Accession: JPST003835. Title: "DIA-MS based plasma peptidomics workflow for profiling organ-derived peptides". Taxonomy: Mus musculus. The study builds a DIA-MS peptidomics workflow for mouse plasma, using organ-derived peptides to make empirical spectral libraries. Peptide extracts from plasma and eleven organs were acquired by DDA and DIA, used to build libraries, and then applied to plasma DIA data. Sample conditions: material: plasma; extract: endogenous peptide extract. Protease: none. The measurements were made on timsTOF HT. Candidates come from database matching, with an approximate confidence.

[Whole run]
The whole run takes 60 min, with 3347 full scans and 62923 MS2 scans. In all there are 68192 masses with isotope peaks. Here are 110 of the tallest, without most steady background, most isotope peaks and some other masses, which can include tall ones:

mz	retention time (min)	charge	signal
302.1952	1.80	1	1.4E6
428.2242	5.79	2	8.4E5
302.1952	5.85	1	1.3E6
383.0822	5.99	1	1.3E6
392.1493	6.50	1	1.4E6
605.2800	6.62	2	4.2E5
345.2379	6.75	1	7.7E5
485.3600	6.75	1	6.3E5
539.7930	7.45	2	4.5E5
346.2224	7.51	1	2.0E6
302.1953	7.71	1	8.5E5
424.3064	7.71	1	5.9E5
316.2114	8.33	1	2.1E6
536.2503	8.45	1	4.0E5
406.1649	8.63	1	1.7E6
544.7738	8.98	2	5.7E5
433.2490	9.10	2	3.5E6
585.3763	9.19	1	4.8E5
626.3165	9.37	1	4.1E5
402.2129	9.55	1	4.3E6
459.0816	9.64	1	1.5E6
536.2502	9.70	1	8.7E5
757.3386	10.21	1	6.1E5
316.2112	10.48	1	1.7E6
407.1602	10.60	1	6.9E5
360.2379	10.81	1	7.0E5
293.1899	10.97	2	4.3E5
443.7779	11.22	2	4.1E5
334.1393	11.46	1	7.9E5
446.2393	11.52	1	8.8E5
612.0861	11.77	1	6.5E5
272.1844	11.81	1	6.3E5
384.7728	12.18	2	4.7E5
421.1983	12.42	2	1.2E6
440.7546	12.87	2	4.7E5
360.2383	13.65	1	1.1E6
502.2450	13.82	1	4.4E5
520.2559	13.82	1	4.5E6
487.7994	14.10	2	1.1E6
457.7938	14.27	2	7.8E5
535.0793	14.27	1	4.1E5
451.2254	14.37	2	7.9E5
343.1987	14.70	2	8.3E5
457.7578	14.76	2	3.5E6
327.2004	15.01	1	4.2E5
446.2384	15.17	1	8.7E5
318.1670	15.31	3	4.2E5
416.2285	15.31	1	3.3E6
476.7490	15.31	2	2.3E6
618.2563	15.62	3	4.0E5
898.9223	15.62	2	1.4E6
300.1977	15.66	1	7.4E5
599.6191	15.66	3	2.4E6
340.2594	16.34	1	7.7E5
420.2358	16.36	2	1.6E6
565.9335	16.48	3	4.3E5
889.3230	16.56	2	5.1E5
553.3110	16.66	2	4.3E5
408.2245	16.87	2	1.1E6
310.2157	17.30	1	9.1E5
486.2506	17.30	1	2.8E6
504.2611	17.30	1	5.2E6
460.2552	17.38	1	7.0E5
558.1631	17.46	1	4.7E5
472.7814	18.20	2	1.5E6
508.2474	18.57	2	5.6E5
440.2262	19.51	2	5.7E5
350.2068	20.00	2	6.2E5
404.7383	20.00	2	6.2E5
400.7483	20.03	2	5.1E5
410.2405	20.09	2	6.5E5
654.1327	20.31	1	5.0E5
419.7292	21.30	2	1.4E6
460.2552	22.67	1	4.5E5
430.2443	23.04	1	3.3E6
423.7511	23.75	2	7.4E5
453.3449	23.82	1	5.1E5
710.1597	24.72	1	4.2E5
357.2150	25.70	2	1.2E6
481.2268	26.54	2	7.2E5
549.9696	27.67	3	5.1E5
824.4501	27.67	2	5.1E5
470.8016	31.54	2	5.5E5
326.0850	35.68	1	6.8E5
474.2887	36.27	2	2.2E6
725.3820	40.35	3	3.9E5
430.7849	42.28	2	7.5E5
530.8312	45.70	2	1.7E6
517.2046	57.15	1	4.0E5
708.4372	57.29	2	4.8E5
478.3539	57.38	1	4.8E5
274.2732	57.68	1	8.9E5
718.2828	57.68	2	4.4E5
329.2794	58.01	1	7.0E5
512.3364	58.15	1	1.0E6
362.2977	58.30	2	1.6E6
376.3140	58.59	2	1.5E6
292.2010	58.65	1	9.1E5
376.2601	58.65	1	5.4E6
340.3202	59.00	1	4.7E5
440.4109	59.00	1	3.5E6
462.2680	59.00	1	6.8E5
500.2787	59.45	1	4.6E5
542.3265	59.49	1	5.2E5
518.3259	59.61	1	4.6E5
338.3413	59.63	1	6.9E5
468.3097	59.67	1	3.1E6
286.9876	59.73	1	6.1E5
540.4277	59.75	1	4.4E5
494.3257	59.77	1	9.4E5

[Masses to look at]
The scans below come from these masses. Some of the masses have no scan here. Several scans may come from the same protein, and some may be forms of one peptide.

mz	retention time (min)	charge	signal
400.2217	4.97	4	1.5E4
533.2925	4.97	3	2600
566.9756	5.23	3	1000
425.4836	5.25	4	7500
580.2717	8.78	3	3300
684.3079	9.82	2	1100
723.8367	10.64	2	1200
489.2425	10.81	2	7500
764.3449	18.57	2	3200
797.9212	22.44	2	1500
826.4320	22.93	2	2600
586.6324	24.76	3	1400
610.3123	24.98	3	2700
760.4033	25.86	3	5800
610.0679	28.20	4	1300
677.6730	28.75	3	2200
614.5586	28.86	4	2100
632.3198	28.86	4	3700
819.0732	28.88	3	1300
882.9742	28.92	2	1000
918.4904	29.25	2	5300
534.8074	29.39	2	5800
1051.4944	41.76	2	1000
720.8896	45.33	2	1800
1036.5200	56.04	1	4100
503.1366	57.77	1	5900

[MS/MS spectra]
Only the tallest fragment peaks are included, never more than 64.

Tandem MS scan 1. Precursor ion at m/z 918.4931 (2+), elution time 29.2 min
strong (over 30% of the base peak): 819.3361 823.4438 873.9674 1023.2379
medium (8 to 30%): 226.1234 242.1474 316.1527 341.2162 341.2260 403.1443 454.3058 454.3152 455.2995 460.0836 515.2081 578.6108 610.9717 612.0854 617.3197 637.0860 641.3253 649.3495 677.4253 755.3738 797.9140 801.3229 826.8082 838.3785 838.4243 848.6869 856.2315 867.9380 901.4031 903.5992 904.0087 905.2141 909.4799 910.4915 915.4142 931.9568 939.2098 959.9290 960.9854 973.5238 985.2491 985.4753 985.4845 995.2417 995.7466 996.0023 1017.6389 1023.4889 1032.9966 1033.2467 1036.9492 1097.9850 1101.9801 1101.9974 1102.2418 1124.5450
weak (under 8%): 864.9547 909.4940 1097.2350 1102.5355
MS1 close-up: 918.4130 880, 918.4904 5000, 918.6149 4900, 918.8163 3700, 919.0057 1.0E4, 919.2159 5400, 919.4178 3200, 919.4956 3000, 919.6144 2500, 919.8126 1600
Fragment matches:
| m/z | ion |
|---|---|
| 819.34 | y8 |
| 797.91 | y16++ |
| 242.15 | b2 |
| 341.22 | b3 |
| 454.31 | b4 |
| 1017.64 | b10 |
| 823.44 | b16++ |
| 873.97 | b17++ |
| 801.32 | y8-H2O |
| 864.95 | b17-H2O++ |
| 909.48 | parent-H2O++ |
| 403.14 | int(GTED) |
Candidate: LQVLGPKPALPEGTEDTA
Certainty: 90%
Protein: Gelsolin (Gsn, P13020)

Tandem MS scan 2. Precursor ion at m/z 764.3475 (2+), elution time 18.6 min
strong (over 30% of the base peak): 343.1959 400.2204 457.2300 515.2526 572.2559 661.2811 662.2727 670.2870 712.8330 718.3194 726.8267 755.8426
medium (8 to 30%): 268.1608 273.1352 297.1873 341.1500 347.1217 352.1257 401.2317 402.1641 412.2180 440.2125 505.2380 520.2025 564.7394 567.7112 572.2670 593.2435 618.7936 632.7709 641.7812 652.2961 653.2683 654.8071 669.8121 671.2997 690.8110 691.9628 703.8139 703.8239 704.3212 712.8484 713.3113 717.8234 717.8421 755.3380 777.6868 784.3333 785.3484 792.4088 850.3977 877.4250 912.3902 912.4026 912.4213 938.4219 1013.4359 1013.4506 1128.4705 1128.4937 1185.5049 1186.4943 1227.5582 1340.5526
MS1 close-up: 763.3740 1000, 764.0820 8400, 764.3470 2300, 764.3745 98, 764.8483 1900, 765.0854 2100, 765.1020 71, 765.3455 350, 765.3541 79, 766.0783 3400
Fragment matches:
| m/z | ion |
|---|---|
| 343.20 | y4 |
| 400.22 | y5 |
| 515.25 | y6 |
| 1227.56 | y12 |
| 457.23 | b3 |
| 572.26 | b4 |
| 784.33 | b6 |
| 912.39 | b7 |
| 1013.45 | b8 |
| 1128.47 | b9 |
| 564.74 | b9++ |
| 1185.50 | b10 |
| 593.24 | b10++ |
| 641.78 | b11++ |
| 670.29 | b12++ |
| 726.83 | b13++ |
| 938.42 | y10-H2O |
| 440.21 | b3-NH3 |
| 652.30 | b5-NH3 |
| 632.77 | b11-H2O++ |
| 661.28 | b12-H2O++ |
| 717.82 | b13-H2O++ |
| 718.32 | b13-NH3++ |
| 273.14 | a2 |
| 755.34 | parent-H2O++ |
| 755.84 | parent-NH3++ |
| 402.16 | int(QTDG) |
Candidate: NWRDPDQTDGPGLG
Certainty: 99%
Protein: Gelsolin (Gsn, P13020)

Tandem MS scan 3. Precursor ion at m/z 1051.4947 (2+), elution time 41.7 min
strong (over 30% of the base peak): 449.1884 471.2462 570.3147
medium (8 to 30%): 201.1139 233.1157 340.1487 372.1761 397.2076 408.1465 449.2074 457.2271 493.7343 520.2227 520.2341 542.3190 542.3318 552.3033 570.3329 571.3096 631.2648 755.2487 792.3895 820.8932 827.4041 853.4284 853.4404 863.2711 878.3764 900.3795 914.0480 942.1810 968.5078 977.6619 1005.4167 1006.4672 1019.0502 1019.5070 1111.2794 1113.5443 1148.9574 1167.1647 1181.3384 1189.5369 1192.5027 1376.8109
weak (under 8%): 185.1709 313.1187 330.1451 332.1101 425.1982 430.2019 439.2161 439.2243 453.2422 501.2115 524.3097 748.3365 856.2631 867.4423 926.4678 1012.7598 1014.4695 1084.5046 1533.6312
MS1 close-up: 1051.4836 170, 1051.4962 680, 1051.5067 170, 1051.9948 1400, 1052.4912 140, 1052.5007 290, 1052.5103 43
Fragment matches:
| m/z | ion |
|---|---|
| 233.12 | y2 |
| 449.19 | y4 |
| 520.22 | y5 |
| 748.34 | y7 |
| 471.25 | b4 |
| 570.31 | b5 |
| 853.43 | b8 |
| 552.30 | b5-H2O |
| 542.32 | a5 |
| 332.11 | int(TDD) |
| 372.18 | int(IEE) |
| 397.21 | int(PGEL) |
Candidate: VIEEVPGELMQEDLATDDV
Certainty: 90%
Protein: Gelsolin (Gsn, P13020)

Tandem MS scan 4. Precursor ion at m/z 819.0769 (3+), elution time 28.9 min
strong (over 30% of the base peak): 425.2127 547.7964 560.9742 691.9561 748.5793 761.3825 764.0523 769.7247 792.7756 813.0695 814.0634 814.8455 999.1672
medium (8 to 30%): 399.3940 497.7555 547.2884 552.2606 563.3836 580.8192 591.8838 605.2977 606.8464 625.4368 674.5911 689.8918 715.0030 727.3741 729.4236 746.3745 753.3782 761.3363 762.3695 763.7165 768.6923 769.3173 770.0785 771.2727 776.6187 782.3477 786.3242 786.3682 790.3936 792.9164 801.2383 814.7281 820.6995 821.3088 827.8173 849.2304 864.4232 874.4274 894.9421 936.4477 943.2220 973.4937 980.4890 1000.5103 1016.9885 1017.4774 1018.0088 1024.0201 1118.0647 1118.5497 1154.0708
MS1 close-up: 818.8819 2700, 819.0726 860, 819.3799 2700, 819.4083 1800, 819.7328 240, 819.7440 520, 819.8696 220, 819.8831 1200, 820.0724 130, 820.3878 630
Fragment matches:
| m/z | ion |
|---|---|
| 980.49 | y18++ |
| 425.21 | b4 |
| 497.76 | b9++ |
| 547.29 | b10++ |
| 973.49 | b18++ |
| 1024.02 | b19++ |
| 1118.06 | b21++ |
| 753.38 | b14-H2O++ |
| 813.07 | parent-H2O+++ |
Candidate: SSHIANVERVPFDAATLHTSTAM
Certainty: 90%
Protein: Gelsolin (Gsn, P13020)

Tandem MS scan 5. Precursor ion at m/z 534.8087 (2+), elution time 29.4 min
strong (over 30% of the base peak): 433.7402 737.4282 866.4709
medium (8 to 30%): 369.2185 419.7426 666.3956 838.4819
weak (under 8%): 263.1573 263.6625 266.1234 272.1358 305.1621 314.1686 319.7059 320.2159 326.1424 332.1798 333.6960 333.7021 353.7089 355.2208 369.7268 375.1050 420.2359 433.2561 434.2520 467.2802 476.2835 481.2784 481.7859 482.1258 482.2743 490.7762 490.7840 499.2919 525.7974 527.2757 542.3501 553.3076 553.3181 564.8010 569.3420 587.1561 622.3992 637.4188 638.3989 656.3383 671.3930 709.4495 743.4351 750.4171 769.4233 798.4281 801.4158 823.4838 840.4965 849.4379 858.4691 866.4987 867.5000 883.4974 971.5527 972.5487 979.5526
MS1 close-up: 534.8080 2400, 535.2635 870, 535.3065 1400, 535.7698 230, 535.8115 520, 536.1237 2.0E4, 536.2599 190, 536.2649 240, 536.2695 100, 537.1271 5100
Fragment matches:
| m/z | ion |
|---|---|
| 332.18 | y3 |
| 743.44 | y7 |
| 858.47 | y8 |
| 971.55 | y9 |
| 482.27 | b4 |
| 553.31 | b5 |
| 666.40 | b6 |
| 333.70 | b6++ |
| 737.43 | b7 |
| 369.22 | b7++ |
| 866.47 | b8 |
| 433.74 | b8++ |
| 979.55 | b9 |
| 314.17 | y3-H2O |
| 849.44 | b8-NH3 |
| 481.28 | b9-H2O++ |
| 638.40 | a6 |
| 838.48 | a8 |
| 525.80 | parent-H2O++ |
| 272.14 | int(DR) |
| 972.55 | y9 iso1 |
Candidate: PLDRALAELA
Certainty: 99%
Protein: Gelsolin (Gsn, P13020)

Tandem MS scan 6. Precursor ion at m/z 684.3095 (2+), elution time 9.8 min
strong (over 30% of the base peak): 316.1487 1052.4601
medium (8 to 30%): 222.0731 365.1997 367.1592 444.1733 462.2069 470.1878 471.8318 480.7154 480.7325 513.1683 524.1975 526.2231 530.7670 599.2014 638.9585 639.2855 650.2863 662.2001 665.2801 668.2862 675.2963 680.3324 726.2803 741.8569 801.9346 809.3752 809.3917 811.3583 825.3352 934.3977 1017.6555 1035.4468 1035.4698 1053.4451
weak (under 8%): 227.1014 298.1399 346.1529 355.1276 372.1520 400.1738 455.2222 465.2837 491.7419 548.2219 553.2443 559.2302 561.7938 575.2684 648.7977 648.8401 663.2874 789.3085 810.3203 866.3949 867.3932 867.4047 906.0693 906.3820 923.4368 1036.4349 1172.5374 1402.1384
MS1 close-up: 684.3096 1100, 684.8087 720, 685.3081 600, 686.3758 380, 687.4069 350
Fragment matches:
| m/z | ion |
|---|---|
| 316.15 | y3 |
| 559.23 | y6 |
| 365.20 | b3 |
| 680.33 | b6 |
| 809.38 | b7 |
| 866.39 | b8 |
| 923.44 | b9 |
| 462.21 | b9++ |
| 1052.46 | b10 |
| 575.27 | b11++ |
| 298.14 | y3-H2O |
| 906.38 | b9-NH3 |
| 1035.45 | b10-NH3 |
| 675.30 | parent-H2O++ |
Candidate: QVHVSEEGGEPEA
Certainty: 95%
Protein: Gelsolin (Gsn, P13020)

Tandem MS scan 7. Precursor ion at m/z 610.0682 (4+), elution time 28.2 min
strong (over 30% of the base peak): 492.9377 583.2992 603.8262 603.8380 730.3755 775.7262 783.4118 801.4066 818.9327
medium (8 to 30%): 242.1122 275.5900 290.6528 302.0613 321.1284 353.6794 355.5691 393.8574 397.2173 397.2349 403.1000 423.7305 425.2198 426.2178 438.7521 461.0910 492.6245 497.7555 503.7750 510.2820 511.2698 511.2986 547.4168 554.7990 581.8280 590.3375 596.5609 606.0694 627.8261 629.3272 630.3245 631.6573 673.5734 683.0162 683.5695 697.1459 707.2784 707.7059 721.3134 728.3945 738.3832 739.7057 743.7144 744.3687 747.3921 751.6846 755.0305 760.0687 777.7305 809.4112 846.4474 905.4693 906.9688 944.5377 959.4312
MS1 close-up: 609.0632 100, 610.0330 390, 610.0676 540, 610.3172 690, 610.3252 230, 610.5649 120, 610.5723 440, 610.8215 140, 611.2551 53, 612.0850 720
Fragment matches:
| m/z | ion |
|---|---|
| 629.33 | y6 |
| 730.38 | y7 |
| 801.41 | y8 |
| 425.22 | b4 |
| 603.84 | b11++ |
| 783.41 | b14++ |
| 818.93 | b15++ |
| 353.68 | b7-NH3++ |
Candidate: LSSHIANVERVPFDAATLHTSTA
Certainty: 90%
Protein: Gelsolin (Gsn, P13020)

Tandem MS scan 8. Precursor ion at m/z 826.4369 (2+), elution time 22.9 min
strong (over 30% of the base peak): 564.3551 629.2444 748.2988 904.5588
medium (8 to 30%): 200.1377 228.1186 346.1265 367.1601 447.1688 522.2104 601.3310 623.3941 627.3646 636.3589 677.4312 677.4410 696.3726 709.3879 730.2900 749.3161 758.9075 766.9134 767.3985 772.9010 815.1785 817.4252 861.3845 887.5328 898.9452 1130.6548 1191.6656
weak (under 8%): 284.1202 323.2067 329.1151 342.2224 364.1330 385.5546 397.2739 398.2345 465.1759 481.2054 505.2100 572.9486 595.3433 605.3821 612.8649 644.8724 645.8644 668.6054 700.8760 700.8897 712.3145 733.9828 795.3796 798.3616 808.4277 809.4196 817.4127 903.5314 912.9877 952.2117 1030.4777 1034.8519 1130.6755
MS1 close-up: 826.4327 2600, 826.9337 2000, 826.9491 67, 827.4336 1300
Fragment matches:
| m/z | ion |
|---|---|
| 364.13 | y3 |
| 465.18 | y4 |
| 522.21 | y5 |
| 748.30 | y7 |
| 861.38 | y8 |
| 398.23 | b4 |
| 623.39 | b6 |
| 904.56 | b9 |
| 1130.65 | b11 |
| 644.87 | b13++ |
| 709.39 | b14++ |
| 766.91 | b15++ |
| 346.13 | y3-H2O |
| 447.17 | y4-H2O |
| 730.29 | y7-H2O |
| 323.21 | b3-H2O |
| 605.38 | b6-H2O |
| 887.53 | b9-NH3 |
| 636.36 | b13-NH3++ |
| 700.88 | b14-NH3++ |
| 200.14 | a2 |
| 817.43 | parent-H2O++ |
| 629.24 | int(PEGTED) |
Candidate: QVLGPKPALPEGTEDT
Certainty: 99%
Protein: Gelsolin (Gsn, P13020)

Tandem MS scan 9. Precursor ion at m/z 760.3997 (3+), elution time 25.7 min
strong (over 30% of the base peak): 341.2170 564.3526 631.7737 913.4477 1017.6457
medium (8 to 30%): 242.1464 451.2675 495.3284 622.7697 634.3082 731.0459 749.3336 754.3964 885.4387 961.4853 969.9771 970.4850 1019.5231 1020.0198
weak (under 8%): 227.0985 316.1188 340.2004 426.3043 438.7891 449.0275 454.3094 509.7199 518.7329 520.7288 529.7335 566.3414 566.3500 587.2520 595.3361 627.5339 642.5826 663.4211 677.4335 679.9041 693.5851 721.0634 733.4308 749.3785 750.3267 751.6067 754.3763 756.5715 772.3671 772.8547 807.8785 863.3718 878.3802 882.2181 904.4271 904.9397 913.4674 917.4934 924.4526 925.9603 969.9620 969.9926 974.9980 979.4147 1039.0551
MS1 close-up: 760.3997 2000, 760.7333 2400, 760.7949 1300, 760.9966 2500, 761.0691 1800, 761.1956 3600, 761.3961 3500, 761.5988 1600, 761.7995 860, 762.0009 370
Relative to scan 1, the neutral mass is about 443.21 Da heavier. Recurring here: scan 1's b2, b3, b4 and b10. Moved by the same mass, divided by the ion's charge: scan 1's y16++ to 1019.52 (y20++ here).
Fragment matches:
| m/z | ion |
|---|---|
| 634.31 | y6 |
| 749.33 | y7 |
| 878.38 | y8 |
| 979.41 | y9 |
| 518.73 | y10++ |
| 631.77 | y12++ |
| 772.37 | y15++ |
| 913.45 | y18++ |
| 969.99 | y19++ |
| 1019.52 | y20++ |
| 242.15 | b2 |
| 341.22 | b3 |
| 454.31 | b4 |
| 1017.65 | b10 |
| 316.12 | y3-H2O |
| 509.72 | y10-H2O++ |
| 622.77 | y12-H2O++ |
| 904.43 | y18-H2O++ |
| 904.94 | y18-NH3++ |
| 961.49 | y19-NH3++ |
| 754.40 | parent-H2O+++ |
| 1020.02 | y20++ iso1 |
Candidate: LQVLGPKPALPEGTEDTAKEDA
Certainty: 90%
Protein: Gelsolin (Gsn, P13020)

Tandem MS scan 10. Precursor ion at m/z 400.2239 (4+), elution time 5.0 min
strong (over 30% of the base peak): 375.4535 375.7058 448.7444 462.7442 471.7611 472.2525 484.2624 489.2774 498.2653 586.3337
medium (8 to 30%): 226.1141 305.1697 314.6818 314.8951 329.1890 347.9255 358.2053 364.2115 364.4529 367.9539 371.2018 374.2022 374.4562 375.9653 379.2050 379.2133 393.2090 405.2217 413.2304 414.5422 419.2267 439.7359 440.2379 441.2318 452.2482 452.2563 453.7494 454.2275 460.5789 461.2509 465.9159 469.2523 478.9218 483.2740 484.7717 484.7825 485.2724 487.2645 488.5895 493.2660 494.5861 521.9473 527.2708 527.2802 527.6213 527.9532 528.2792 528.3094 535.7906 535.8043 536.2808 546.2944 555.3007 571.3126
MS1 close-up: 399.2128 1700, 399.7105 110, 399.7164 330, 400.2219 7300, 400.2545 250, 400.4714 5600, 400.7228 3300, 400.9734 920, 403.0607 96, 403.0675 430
Fragment matches:
| m/z | ion |
|---|---|
| 489.28 | y4 |
| 586.33 | y5 |
| 329.19 | y6++ |
| 471.76 | y8++ |
| 535.79 | y9++ |
| 571.31 | y10++ |
| 452.25 | y12+++ |
| 528.31 | b5 |
| 393.21 | b7++ |
| 555.30 | b10++ |
| 472.25 | y4-NH3 |
| 527.27 | y9-NH3++ |
| 440.24 | b4-NH3 |
| 462.74 | b8-NH3++ |
| 498.27 | b9-NH3++ |
| 546.29 | b10-H2O++ |
| 413.23 | int(GRAQ) |
| 469.25 | int(PQSR) |
Candidate: SRGRAQERAPQSRV
Certainty: 99%
Protein: Gelsolin (Gsn, P13020)

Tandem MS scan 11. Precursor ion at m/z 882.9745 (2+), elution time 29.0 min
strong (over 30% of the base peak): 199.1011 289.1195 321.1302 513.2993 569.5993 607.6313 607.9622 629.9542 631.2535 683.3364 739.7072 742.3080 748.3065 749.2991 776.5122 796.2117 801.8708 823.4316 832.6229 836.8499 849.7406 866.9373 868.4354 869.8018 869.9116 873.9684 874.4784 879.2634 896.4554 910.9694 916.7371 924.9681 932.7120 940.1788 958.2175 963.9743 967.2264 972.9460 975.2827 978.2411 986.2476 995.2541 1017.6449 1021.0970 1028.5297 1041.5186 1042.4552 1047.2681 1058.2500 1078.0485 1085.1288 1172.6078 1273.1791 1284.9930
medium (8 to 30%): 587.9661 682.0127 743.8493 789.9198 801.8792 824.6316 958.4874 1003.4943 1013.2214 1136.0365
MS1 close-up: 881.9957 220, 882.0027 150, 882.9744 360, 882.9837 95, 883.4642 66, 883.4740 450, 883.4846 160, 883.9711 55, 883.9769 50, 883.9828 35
Against scan 1, the neutral mass is about 71.04 Da lighter. The peaks in common include that scan's b10 and b16++. Shifted by that mass: that scan's y8 to 748.31 (y7 here).
Fragment matches:
| m/z | ion |
|---|---|
| 748.31 | y7 |
| 1017.64 | b10 |
| 823.43 | b16++ |
| 873.97 | parent-H2O++ |
Candidate: LQVLGPKPALPEGTEDT
Certainty: 60%
Lower-ranked matches: something else (40%)
Protein: Gelsolin (Gsn, P13020), if the peptide is right

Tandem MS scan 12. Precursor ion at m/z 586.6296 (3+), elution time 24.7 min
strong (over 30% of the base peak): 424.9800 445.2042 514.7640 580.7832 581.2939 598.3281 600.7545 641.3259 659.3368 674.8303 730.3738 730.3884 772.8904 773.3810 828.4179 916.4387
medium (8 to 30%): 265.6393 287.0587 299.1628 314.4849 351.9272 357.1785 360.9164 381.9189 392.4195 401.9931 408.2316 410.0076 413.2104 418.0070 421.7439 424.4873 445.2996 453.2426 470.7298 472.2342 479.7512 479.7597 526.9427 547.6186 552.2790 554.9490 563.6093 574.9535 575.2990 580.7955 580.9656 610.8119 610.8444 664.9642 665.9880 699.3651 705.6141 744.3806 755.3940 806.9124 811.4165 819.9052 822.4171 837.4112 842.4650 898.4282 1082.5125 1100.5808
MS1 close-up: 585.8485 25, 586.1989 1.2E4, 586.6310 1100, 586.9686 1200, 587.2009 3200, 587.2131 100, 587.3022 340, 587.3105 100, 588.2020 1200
Fragment matches:
| m/z | ion |
|---|---|
| 445.20 | y4 |
| 659.34 | y6 |
| 730.37 | y7 |
| 916.44 | y9 |
| 580.78 | y11++ |
| 772.89 | y14++ |
| 822.42 | y15++ |
| 598.33 | b5 |
| 514.76 | b9++ |
| 641.33 | y6-H2O |
| 898.43 | y9-H2O |
| 699.37 | y13-H2O++ |
| 470.73 | b8-NH3++ |
| 453.24 | int(TLHT) |
Candidate: NVERVPFDAATLHTST
Certainty: 99%
Protein: Gelsolin (Gsn, P13020)

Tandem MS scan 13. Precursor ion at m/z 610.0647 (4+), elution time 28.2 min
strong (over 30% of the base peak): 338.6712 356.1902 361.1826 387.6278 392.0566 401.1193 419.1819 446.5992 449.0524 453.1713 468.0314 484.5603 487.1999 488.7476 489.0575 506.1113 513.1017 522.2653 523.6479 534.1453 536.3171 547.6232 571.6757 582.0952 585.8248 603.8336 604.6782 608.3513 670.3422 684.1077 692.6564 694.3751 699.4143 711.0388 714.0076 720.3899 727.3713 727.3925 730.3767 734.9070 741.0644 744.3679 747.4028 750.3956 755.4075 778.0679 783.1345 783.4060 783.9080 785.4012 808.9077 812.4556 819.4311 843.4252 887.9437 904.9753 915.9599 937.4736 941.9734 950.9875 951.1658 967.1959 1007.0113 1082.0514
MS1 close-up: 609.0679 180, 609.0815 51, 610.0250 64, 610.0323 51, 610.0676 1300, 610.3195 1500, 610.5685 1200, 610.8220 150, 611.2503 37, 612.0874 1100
Same precursor as scan 7 and at about the same time. Shared peaks include that scan's b11++, b14++ and y7.
Fragment matches:
| m/z | ion |
|---|---|
| 730.38 | y7 |
| 1007.01 | y19++ |
| 603.83 | b11++ |
| 783.41 | b14++ |
| 904.98 | b17++ |
| 941.97 | y18-NH3++ |
Candidate: LSSHIANVERVPFDAATLHTSTA
Certainty: 60%
Lower-ranked matches: something else (40%)
Protein: Gelsolin (Gsn, P13020), if the peptide is right

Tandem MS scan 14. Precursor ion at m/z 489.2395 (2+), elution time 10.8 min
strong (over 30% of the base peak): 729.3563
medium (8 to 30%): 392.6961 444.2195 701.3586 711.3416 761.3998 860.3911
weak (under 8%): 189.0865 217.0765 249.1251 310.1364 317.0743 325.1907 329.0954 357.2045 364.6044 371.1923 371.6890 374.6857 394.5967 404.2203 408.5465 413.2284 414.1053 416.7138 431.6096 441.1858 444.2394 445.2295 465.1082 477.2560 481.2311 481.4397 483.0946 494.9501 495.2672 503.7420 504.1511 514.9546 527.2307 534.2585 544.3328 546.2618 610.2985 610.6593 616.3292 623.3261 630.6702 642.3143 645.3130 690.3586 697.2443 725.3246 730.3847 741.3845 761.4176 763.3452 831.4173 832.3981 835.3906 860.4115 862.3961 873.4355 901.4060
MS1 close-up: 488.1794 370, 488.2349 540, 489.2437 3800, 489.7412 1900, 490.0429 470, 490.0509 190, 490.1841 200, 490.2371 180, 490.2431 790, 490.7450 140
Fragment matches:
| m/z | ion |
|---|---|
| 249.13 | y2 |
| 534.26 | y5 |
| 690.36 | y6 |
| 761.40 | y7 |
| 444.22 | b4 |
| 729.36 | b7 |
| 860.39 | b8 |
| 610.30 | b6-H2O |
| 711.34 | b7-H2O |
| 189.09 | a2 |
| 701.36 | a7 |
| 832.40 | a8 |
Candidate: SEARPSTMV
Certainty: 99%
Protein: Gelsolin (Gsn, P13020)

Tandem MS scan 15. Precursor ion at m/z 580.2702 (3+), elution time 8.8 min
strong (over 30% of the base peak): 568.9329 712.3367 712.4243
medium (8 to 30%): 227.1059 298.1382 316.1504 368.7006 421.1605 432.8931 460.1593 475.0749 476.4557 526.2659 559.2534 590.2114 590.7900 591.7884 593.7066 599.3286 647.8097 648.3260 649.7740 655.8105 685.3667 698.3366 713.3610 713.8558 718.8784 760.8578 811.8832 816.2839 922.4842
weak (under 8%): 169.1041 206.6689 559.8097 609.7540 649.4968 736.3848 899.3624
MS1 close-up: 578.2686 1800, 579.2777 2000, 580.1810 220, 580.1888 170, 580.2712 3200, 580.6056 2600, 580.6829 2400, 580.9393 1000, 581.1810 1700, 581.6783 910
Compared with scan 6, the neutral mass is about 371.18 Da heavier. The peaks in common include that scan's y3. Shifted by that mass, divided by the ion's charge: scan 6's b3 to 736.38 (b7 here), b9++ to 647.81 (b13++ here), b11++ to 760.86 (b15++ here).
Fragment matches:
| m/z | ion |
|---|---|
| 316.15 | y3 |
| 599.33 | b6 |
| 736.38 | b7 |
| 368.70 | b7++ |
| 922.48 | b9 |
| 526.27 | b10++ |
| 590.79 | b11++ |
| 647.81 | b13++ |
| 712.34 | b14++ |
| 760.86 | b15++ |
| 298.14 | y3-H2O |
Candidate: SGRAQVHVSEEGGEPEA
Certainty: 99%
Protein: Gelsolin (Gsn, P13020)

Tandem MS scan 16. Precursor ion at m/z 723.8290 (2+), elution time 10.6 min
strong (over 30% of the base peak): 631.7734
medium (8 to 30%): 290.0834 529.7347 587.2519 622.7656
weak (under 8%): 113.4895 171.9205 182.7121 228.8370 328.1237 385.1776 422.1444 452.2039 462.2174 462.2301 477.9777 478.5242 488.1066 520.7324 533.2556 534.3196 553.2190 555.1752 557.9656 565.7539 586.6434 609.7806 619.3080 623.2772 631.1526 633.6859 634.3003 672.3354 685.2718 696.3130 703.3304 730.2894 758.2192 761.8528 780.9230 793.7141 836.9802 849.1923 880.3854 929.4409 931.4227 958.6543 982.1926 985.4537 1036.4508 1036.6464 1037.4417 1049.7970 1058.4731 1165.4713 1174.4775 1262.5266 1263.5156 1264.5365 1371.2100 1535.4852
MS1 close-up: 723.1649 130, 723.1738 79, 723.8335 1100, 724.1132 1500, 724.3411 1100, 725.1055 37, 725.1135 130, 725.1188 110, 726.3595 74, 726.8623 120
Fragment matches:
| m/z | ion |
|---|---|
| 462.22 | y4 |
| 533.26 | y5 |
| 634.30 | y6 |
| 1036.45 | y10 |
| 1165.47 | y11 |
| 1262.53 | y12 |
| 631.77 | y12++ |
| 985.45 | b10 |
| 622.77 | y12-H2O++ |
Candidate: ALPEGTEDTAKEDA
Certainty: 90%
Protein: Gelsolin (Gsn, P13020)

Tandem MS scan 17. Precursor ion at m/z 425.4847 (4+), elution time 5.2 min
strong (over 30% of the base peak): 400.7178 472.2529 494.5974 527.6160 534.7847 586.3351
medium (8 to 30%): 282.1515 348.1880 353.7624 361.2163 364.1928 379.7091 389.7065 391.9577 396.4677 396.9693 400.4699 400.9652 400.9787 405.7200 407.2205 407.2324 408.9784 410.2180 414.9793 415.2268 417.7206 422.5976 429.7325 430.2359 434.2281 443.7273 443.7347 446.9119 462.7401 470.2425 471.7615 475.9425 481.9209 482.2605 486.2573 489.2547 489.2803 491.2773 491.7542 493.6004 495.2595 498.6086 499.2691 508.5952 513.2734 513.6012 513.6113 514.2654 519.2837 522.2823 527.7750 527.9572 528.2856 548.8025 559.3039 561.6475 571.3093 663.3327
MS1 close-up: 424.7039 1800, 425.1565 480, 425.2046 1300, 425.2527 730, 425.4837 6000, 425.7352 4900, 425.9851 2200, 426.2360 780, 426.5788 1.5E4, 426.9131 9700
Compared with scan 10, the neutral mass is about 101.04 Da heavier. Shared peaks include scan 10's y4, y5, y8++ and y10++. Moved by the same mass, divided by the ion's charge: that scan's b7++ to 443.73 (b8++ here).
Fragment matches:
| m/z | ion |
|---|---|
| 361.22 | y3 |
| 489.28 | y4 |
| 586.34 | y5 |
| 407.23 | y7++ |
| 471.76 | y8++ |
| 571.31 | y10++ |
| 443.73 | b8++ |
| 348.19 | b9+++ |
| 446.91 | b12+++ |
| 527.96 | b14+++ |
| 472.25 | y4-NH3 |
| 513.27 | b9-NH3++ |
Candidate: TSRGRAQERAPQSRV
Certainty: 99%
Protein: Gelsolin (Gsn, P13020)

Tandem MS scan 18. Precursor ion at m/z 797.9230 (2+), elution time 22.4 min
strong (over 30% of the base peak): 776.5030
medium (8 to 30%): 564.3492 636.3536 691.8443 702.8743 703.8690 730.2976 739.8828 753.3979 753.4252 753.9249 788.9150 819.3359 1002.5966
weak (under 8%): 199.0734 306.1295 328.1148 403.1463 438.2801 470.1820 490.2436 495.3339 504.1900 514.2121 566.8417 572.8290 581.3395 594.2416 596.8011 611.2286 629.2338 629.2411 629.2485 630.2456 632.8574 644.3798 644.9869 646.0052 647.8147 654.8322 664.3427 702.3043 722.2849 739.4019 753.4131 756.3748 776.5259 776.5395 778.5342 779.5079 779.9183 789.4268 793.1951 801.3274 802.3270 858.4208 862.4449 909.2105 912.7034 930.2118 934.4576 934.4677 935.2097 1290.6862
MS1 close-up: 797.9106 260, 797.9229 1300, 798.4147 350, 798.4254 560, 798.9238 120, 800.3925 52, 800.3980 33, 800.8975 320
Against scan 1, the neutral mass is about 241.14 Da lighter. The peaks in common include scan 1's y8. Shifted by that mass, divided by the ion's charge: that scan's b10 to 776.50 (b8 here), b16++ to 702.87 (b14++ here), b17++ to 753.40 (b15++ here).
Fragment matches:
| m/z | ion |
|---|---|
| 306.13 | y3 |
| 722.28 | y7 |
| 819.34 | y8 |
| 691.84 | y14++ |
| 495.33 | b5 |
| 776.50 | b8 |
| 1002.60 | b10 |
| 702.87 | b14++ |
| 753.40 | b15++ |
| 801.33 | y8-H2O |
| 636.35 | b13-H2O++ |
| 788.92 | parent-H2O++ |
| 403.15 | int(GTED) |
| 514.21 | int(PEGTE) |
| 629.24 | int(PEGTED) |
Candidate: VLGPKPALPEGTEDTA
Certainty: 99%
Protein: Gelsolin (Gsn, P13020)

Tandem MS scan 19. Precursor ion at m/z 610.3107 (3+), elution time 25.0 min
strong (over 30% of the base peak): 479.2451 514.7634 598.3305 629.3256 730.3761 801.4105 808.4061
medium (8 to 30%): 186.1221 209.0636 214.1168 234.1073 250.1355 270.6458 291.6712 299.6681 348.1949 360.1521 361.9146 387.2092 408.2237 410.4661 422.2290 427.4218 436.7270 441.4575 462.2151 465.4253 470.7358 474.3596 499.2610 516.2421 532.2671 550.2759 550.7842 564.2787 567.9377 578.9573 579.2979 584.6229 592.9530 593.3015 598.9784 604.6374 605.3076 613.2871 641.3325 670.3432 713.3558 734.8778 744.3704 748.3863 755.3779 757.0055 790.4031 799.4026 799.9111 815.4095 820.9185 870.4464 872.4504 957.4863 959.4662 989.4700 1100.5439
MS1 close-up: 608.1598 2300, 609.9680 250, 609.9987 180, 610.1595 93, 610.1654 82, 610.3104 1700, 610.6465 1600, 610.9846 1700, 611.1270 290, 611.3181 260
Against scan 12, the neutral mass is about 71.04 Da heavier. The peaks in common include that scan's b5 and b9++. Shifted by that mass, divided by the ion's charge: scan 12's y4 to 516.24 (y5 here), y6 to 730.38 (y7 here), y7 to 801.41 (y8 here), y14++ to 808.41 (y15++ here).
Fragment matches:
| m/z | ion |
|---|---|
| 516.24 | y5 |
| 629.33 | y6 |
| 730.38 | y7 |
| 801.41 | y8 |
| 872.45 | y9 |
| 436.73 | y9++ |
| 808.41 | y15++ |
| 214.12 | b2 |
| 499.26 | b4 |
| 250.14 | b4++ |
| 598.33 | b5 |
| 299.67 | b5++ |
| 348.19 | b6++ |
| 957.49 | b8 |
| 479.25 | b8++ |
| 514.76 | b9++ |
| 550.28 | b10++ |
| 870.45 | b16++ |
| 734.88 | y14-H2O++ |
| 799.40 | y15-H2O++ |
| 470.74 | b8-NH3++ |
| 186.12 | a2 |
| 604.64 | parent-NH3+++ |
| 799.91 | y15-H2O++ iso1 |
Candidate: NVERVPFDAATLHTSTA
Certainty: 99%
Protein: Gelsolin (Gsn, P13020)

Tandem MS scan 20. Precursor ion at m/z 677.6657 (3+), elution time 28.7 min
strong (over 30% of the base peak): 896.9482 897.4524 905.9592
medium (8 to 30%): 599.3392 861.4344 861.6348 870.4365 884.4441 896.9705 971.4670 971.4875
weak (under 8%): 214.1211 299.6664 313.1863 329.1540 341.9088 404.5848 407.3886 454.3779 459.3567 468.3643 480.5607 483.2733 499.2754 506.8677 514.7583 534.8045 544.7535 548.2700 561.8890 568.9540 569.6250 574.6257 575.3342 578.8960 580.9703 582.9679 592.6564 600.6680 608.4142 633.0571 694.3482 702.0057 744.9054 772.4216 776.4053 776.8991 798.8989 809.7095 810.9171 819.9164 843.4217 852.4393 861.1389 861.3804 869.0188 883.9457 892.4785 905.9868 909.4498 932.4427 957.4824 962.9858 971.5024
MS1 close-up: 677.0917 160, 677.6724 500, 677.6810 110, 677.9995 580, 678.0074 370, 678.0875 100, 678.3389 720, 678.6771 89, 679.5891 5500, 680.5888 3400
Compared with scan 19, this peptide measures about 202.07 Da heavier. Shared peaks include scan 19's b2, b5++, b8, b9++ and b16++. Shifted by that mass, divided by the ion's charge: scan 19's y7 to 932.44 (y9 here), y15++ to 909.45 (y17++ here).
Fragment matches:
| m/z | ion |
|---|---|
| 932.44 | y9 |
| 909.45 | y17++ |
| 214.12 | b2 |
| 299.67 | b5++ |
| 957.48 | b8 |
| 514.76 | b9++ |
| 776.41 | b14++ |
| 819.92 | b15++ |
| 870.44 | b16++ |
| 905.96 | b17++ |
| 971.49 | b18++ |
| 810.92 | b15-H2O++ |
| 861.43 | b16-H2O++ |
| 896.95 | b17-H2O++ |
| 897.45 | b17-NH3++ |
Candidate: NVERVPFDAATLHTSTAMA
Certainty: 90%
Protein: Gelsolin (Gsn, P13020)

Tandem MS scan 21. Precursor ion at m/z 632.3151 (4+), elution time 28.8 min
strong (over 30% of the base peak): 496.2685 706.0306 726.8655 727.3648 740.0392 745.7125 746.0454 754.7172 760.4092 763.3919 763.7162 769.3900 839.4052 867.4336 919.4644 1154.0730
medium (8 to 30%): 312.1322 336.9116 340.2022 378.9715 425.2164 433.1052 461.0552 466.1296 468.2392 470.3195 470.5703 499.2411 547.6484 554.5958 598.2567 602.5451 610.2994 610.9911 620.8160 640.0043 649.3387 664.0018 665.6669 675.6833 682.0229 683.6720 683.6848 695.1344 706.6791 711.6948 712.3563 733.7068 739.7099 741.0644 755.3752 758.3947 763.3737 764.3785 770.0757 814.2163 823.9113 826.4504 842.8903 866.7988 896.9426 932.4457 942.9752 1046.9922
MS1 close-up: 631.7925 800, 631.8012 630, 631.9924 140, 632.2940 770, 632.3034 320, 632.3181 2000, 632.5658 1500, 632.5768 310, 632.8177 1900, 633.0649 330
Fragment matches:
| m/z | ion |
|---|---|
| 932.45 | y9 |
| 312.13 | b3 |
| 425.22 | b4 |
| 610.30 | b6 |
| 726.87 | b13++ |
| 649.34 | b18+++ |
| 745.71 | b21+++ |
| 769.39 | b22+++ |
| 727.36 | b13++ iso1 |
| 746.05 | b21+++ iso1 |
Candidate: SSHIANVERVPFDAATLHTSTAMA
Certainty: 85%
Lower-ranked matches: something else (15%)
Protein: Gelsolin (Gsn, P13020)

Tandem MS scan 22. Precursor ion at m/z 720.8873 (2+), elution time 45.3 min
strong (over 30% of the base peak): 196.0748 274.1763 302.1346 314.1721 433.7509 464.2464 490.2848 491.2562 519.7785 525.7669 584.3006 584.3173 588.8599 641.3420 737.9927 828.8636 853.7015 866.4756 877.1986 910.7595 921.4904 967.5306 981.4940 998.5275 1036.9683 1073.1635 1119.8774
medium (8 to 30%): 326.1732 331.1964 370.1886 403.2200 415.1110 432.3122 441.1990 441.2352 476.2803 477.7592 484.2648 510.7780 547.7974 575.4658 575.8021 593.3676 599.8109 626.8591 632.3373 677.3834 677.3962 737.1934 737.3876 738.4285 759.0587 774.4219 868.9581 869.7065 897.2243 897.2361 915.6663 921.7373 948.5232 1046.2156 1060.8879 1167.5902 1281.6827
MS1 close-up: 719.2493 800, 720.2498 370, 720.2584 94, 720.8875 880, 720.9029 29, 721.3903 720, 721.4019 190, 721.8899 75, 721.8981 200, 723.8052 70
Fragment matches:
| m/z | ion |
|---|---|
| 274.18 | y3 |
| 403.22 | y4 |
| 677.38 | y13++ |
| 302.13 | b3 |
| 967.53 | b9 |
| 484.26 | b9++ |
| 519.78 | b10++ |
| 1167.59 | b11 |
| 584.30 | b11++ |
| 510.78 | b10-H2O++ |
| 575.80 | b11-NH3++ |
| 632.34 | b12-NH3++ |
| 314.17 | int(LAE) |
| 326.17 | int(DPL) |
| 441.20 | int(DPLD) |
Candidate: SVDPLDRALAELAA
Certainty: 90%
Protein: Gelsolin (Gsn, P13020)

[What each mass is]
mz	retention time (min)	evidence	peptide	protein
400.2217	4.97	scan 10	SRGRAQERAPQSRV	Gsn
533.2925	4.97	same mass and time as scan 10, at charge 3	SRGRAQERAPQSRV	Gsn
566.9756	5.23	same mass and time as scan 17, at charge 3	TSRGRAQERAPQSRV	Gsn
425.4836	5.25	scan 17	TSRGRAQERAPQSRV	Gsn
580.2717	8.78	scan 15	SGRAQVHVSEEGGEPEA	Gsn
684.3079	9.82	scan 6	QVHVSEEGGEPEA	Gsn
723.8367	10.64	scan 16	ALPEGTEDTAKEDA	Gsn
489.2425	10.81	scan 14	SEARPSTMV	Gsn
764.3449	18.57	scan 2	NWRDPDQTDGPGLG	Gsn
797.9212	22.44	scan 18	VLGPKPALPEGTEDTA	Gsn
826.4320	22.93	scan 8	QVLGPKPALPEGTEDT	Gsn
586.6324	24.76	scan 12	NVERVPFDAATLHTST	Gsn
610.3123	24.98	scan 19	NVERVPFDAATLHTSTA	Gsn
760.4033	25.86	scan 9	LQVLGPKPALPEGTEDTAKEDA	Gsn
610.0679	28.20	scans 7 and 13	LSSHIANVERVPFDAATLHTSTA	Gsn
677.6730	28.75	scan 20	NVERVPFDAATLHTSTAMA	Gsn
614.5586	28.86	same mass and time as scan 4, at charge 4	SSHIANVERVPFDAATLHTSTAM	Gsn
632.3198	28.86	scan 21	SSHIANVERVPFDAATLHTSTAMA	Gsn
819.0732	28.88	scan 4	SSHIANVERVPFDAATLHTSTAM	Gsn
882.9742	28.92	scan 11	LQVLGPKPALPEGTEDT (uncertain)	Gsn, if the peptide is right
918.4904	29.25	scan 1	LQVLGPKPALPEGTEDTA	Gsn
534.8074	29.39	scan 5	PLDRALAELA	Gsn
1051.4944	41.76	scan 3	VIEEVPGELMQEDLATDDV	Gsn
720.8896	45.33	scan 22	SVDPLDRALAELAA	Gsn
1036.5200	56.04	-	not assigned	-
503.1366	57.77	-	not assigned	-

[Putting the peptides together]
- Scans 1, 2, 3, 4, 5, 6, 7, 8, 9, 10, 12, 14, 15, 16, 17, 18, 19, 20, 21 and 22: 20 peptides of Gelsolin (Gsn, P13020). These scans cover residues 28-51, 251-267, 269-290, 393-406, 408-432, 678-696 and 767-780 of its 780 residues. Scans 11 and 13 may belong here too.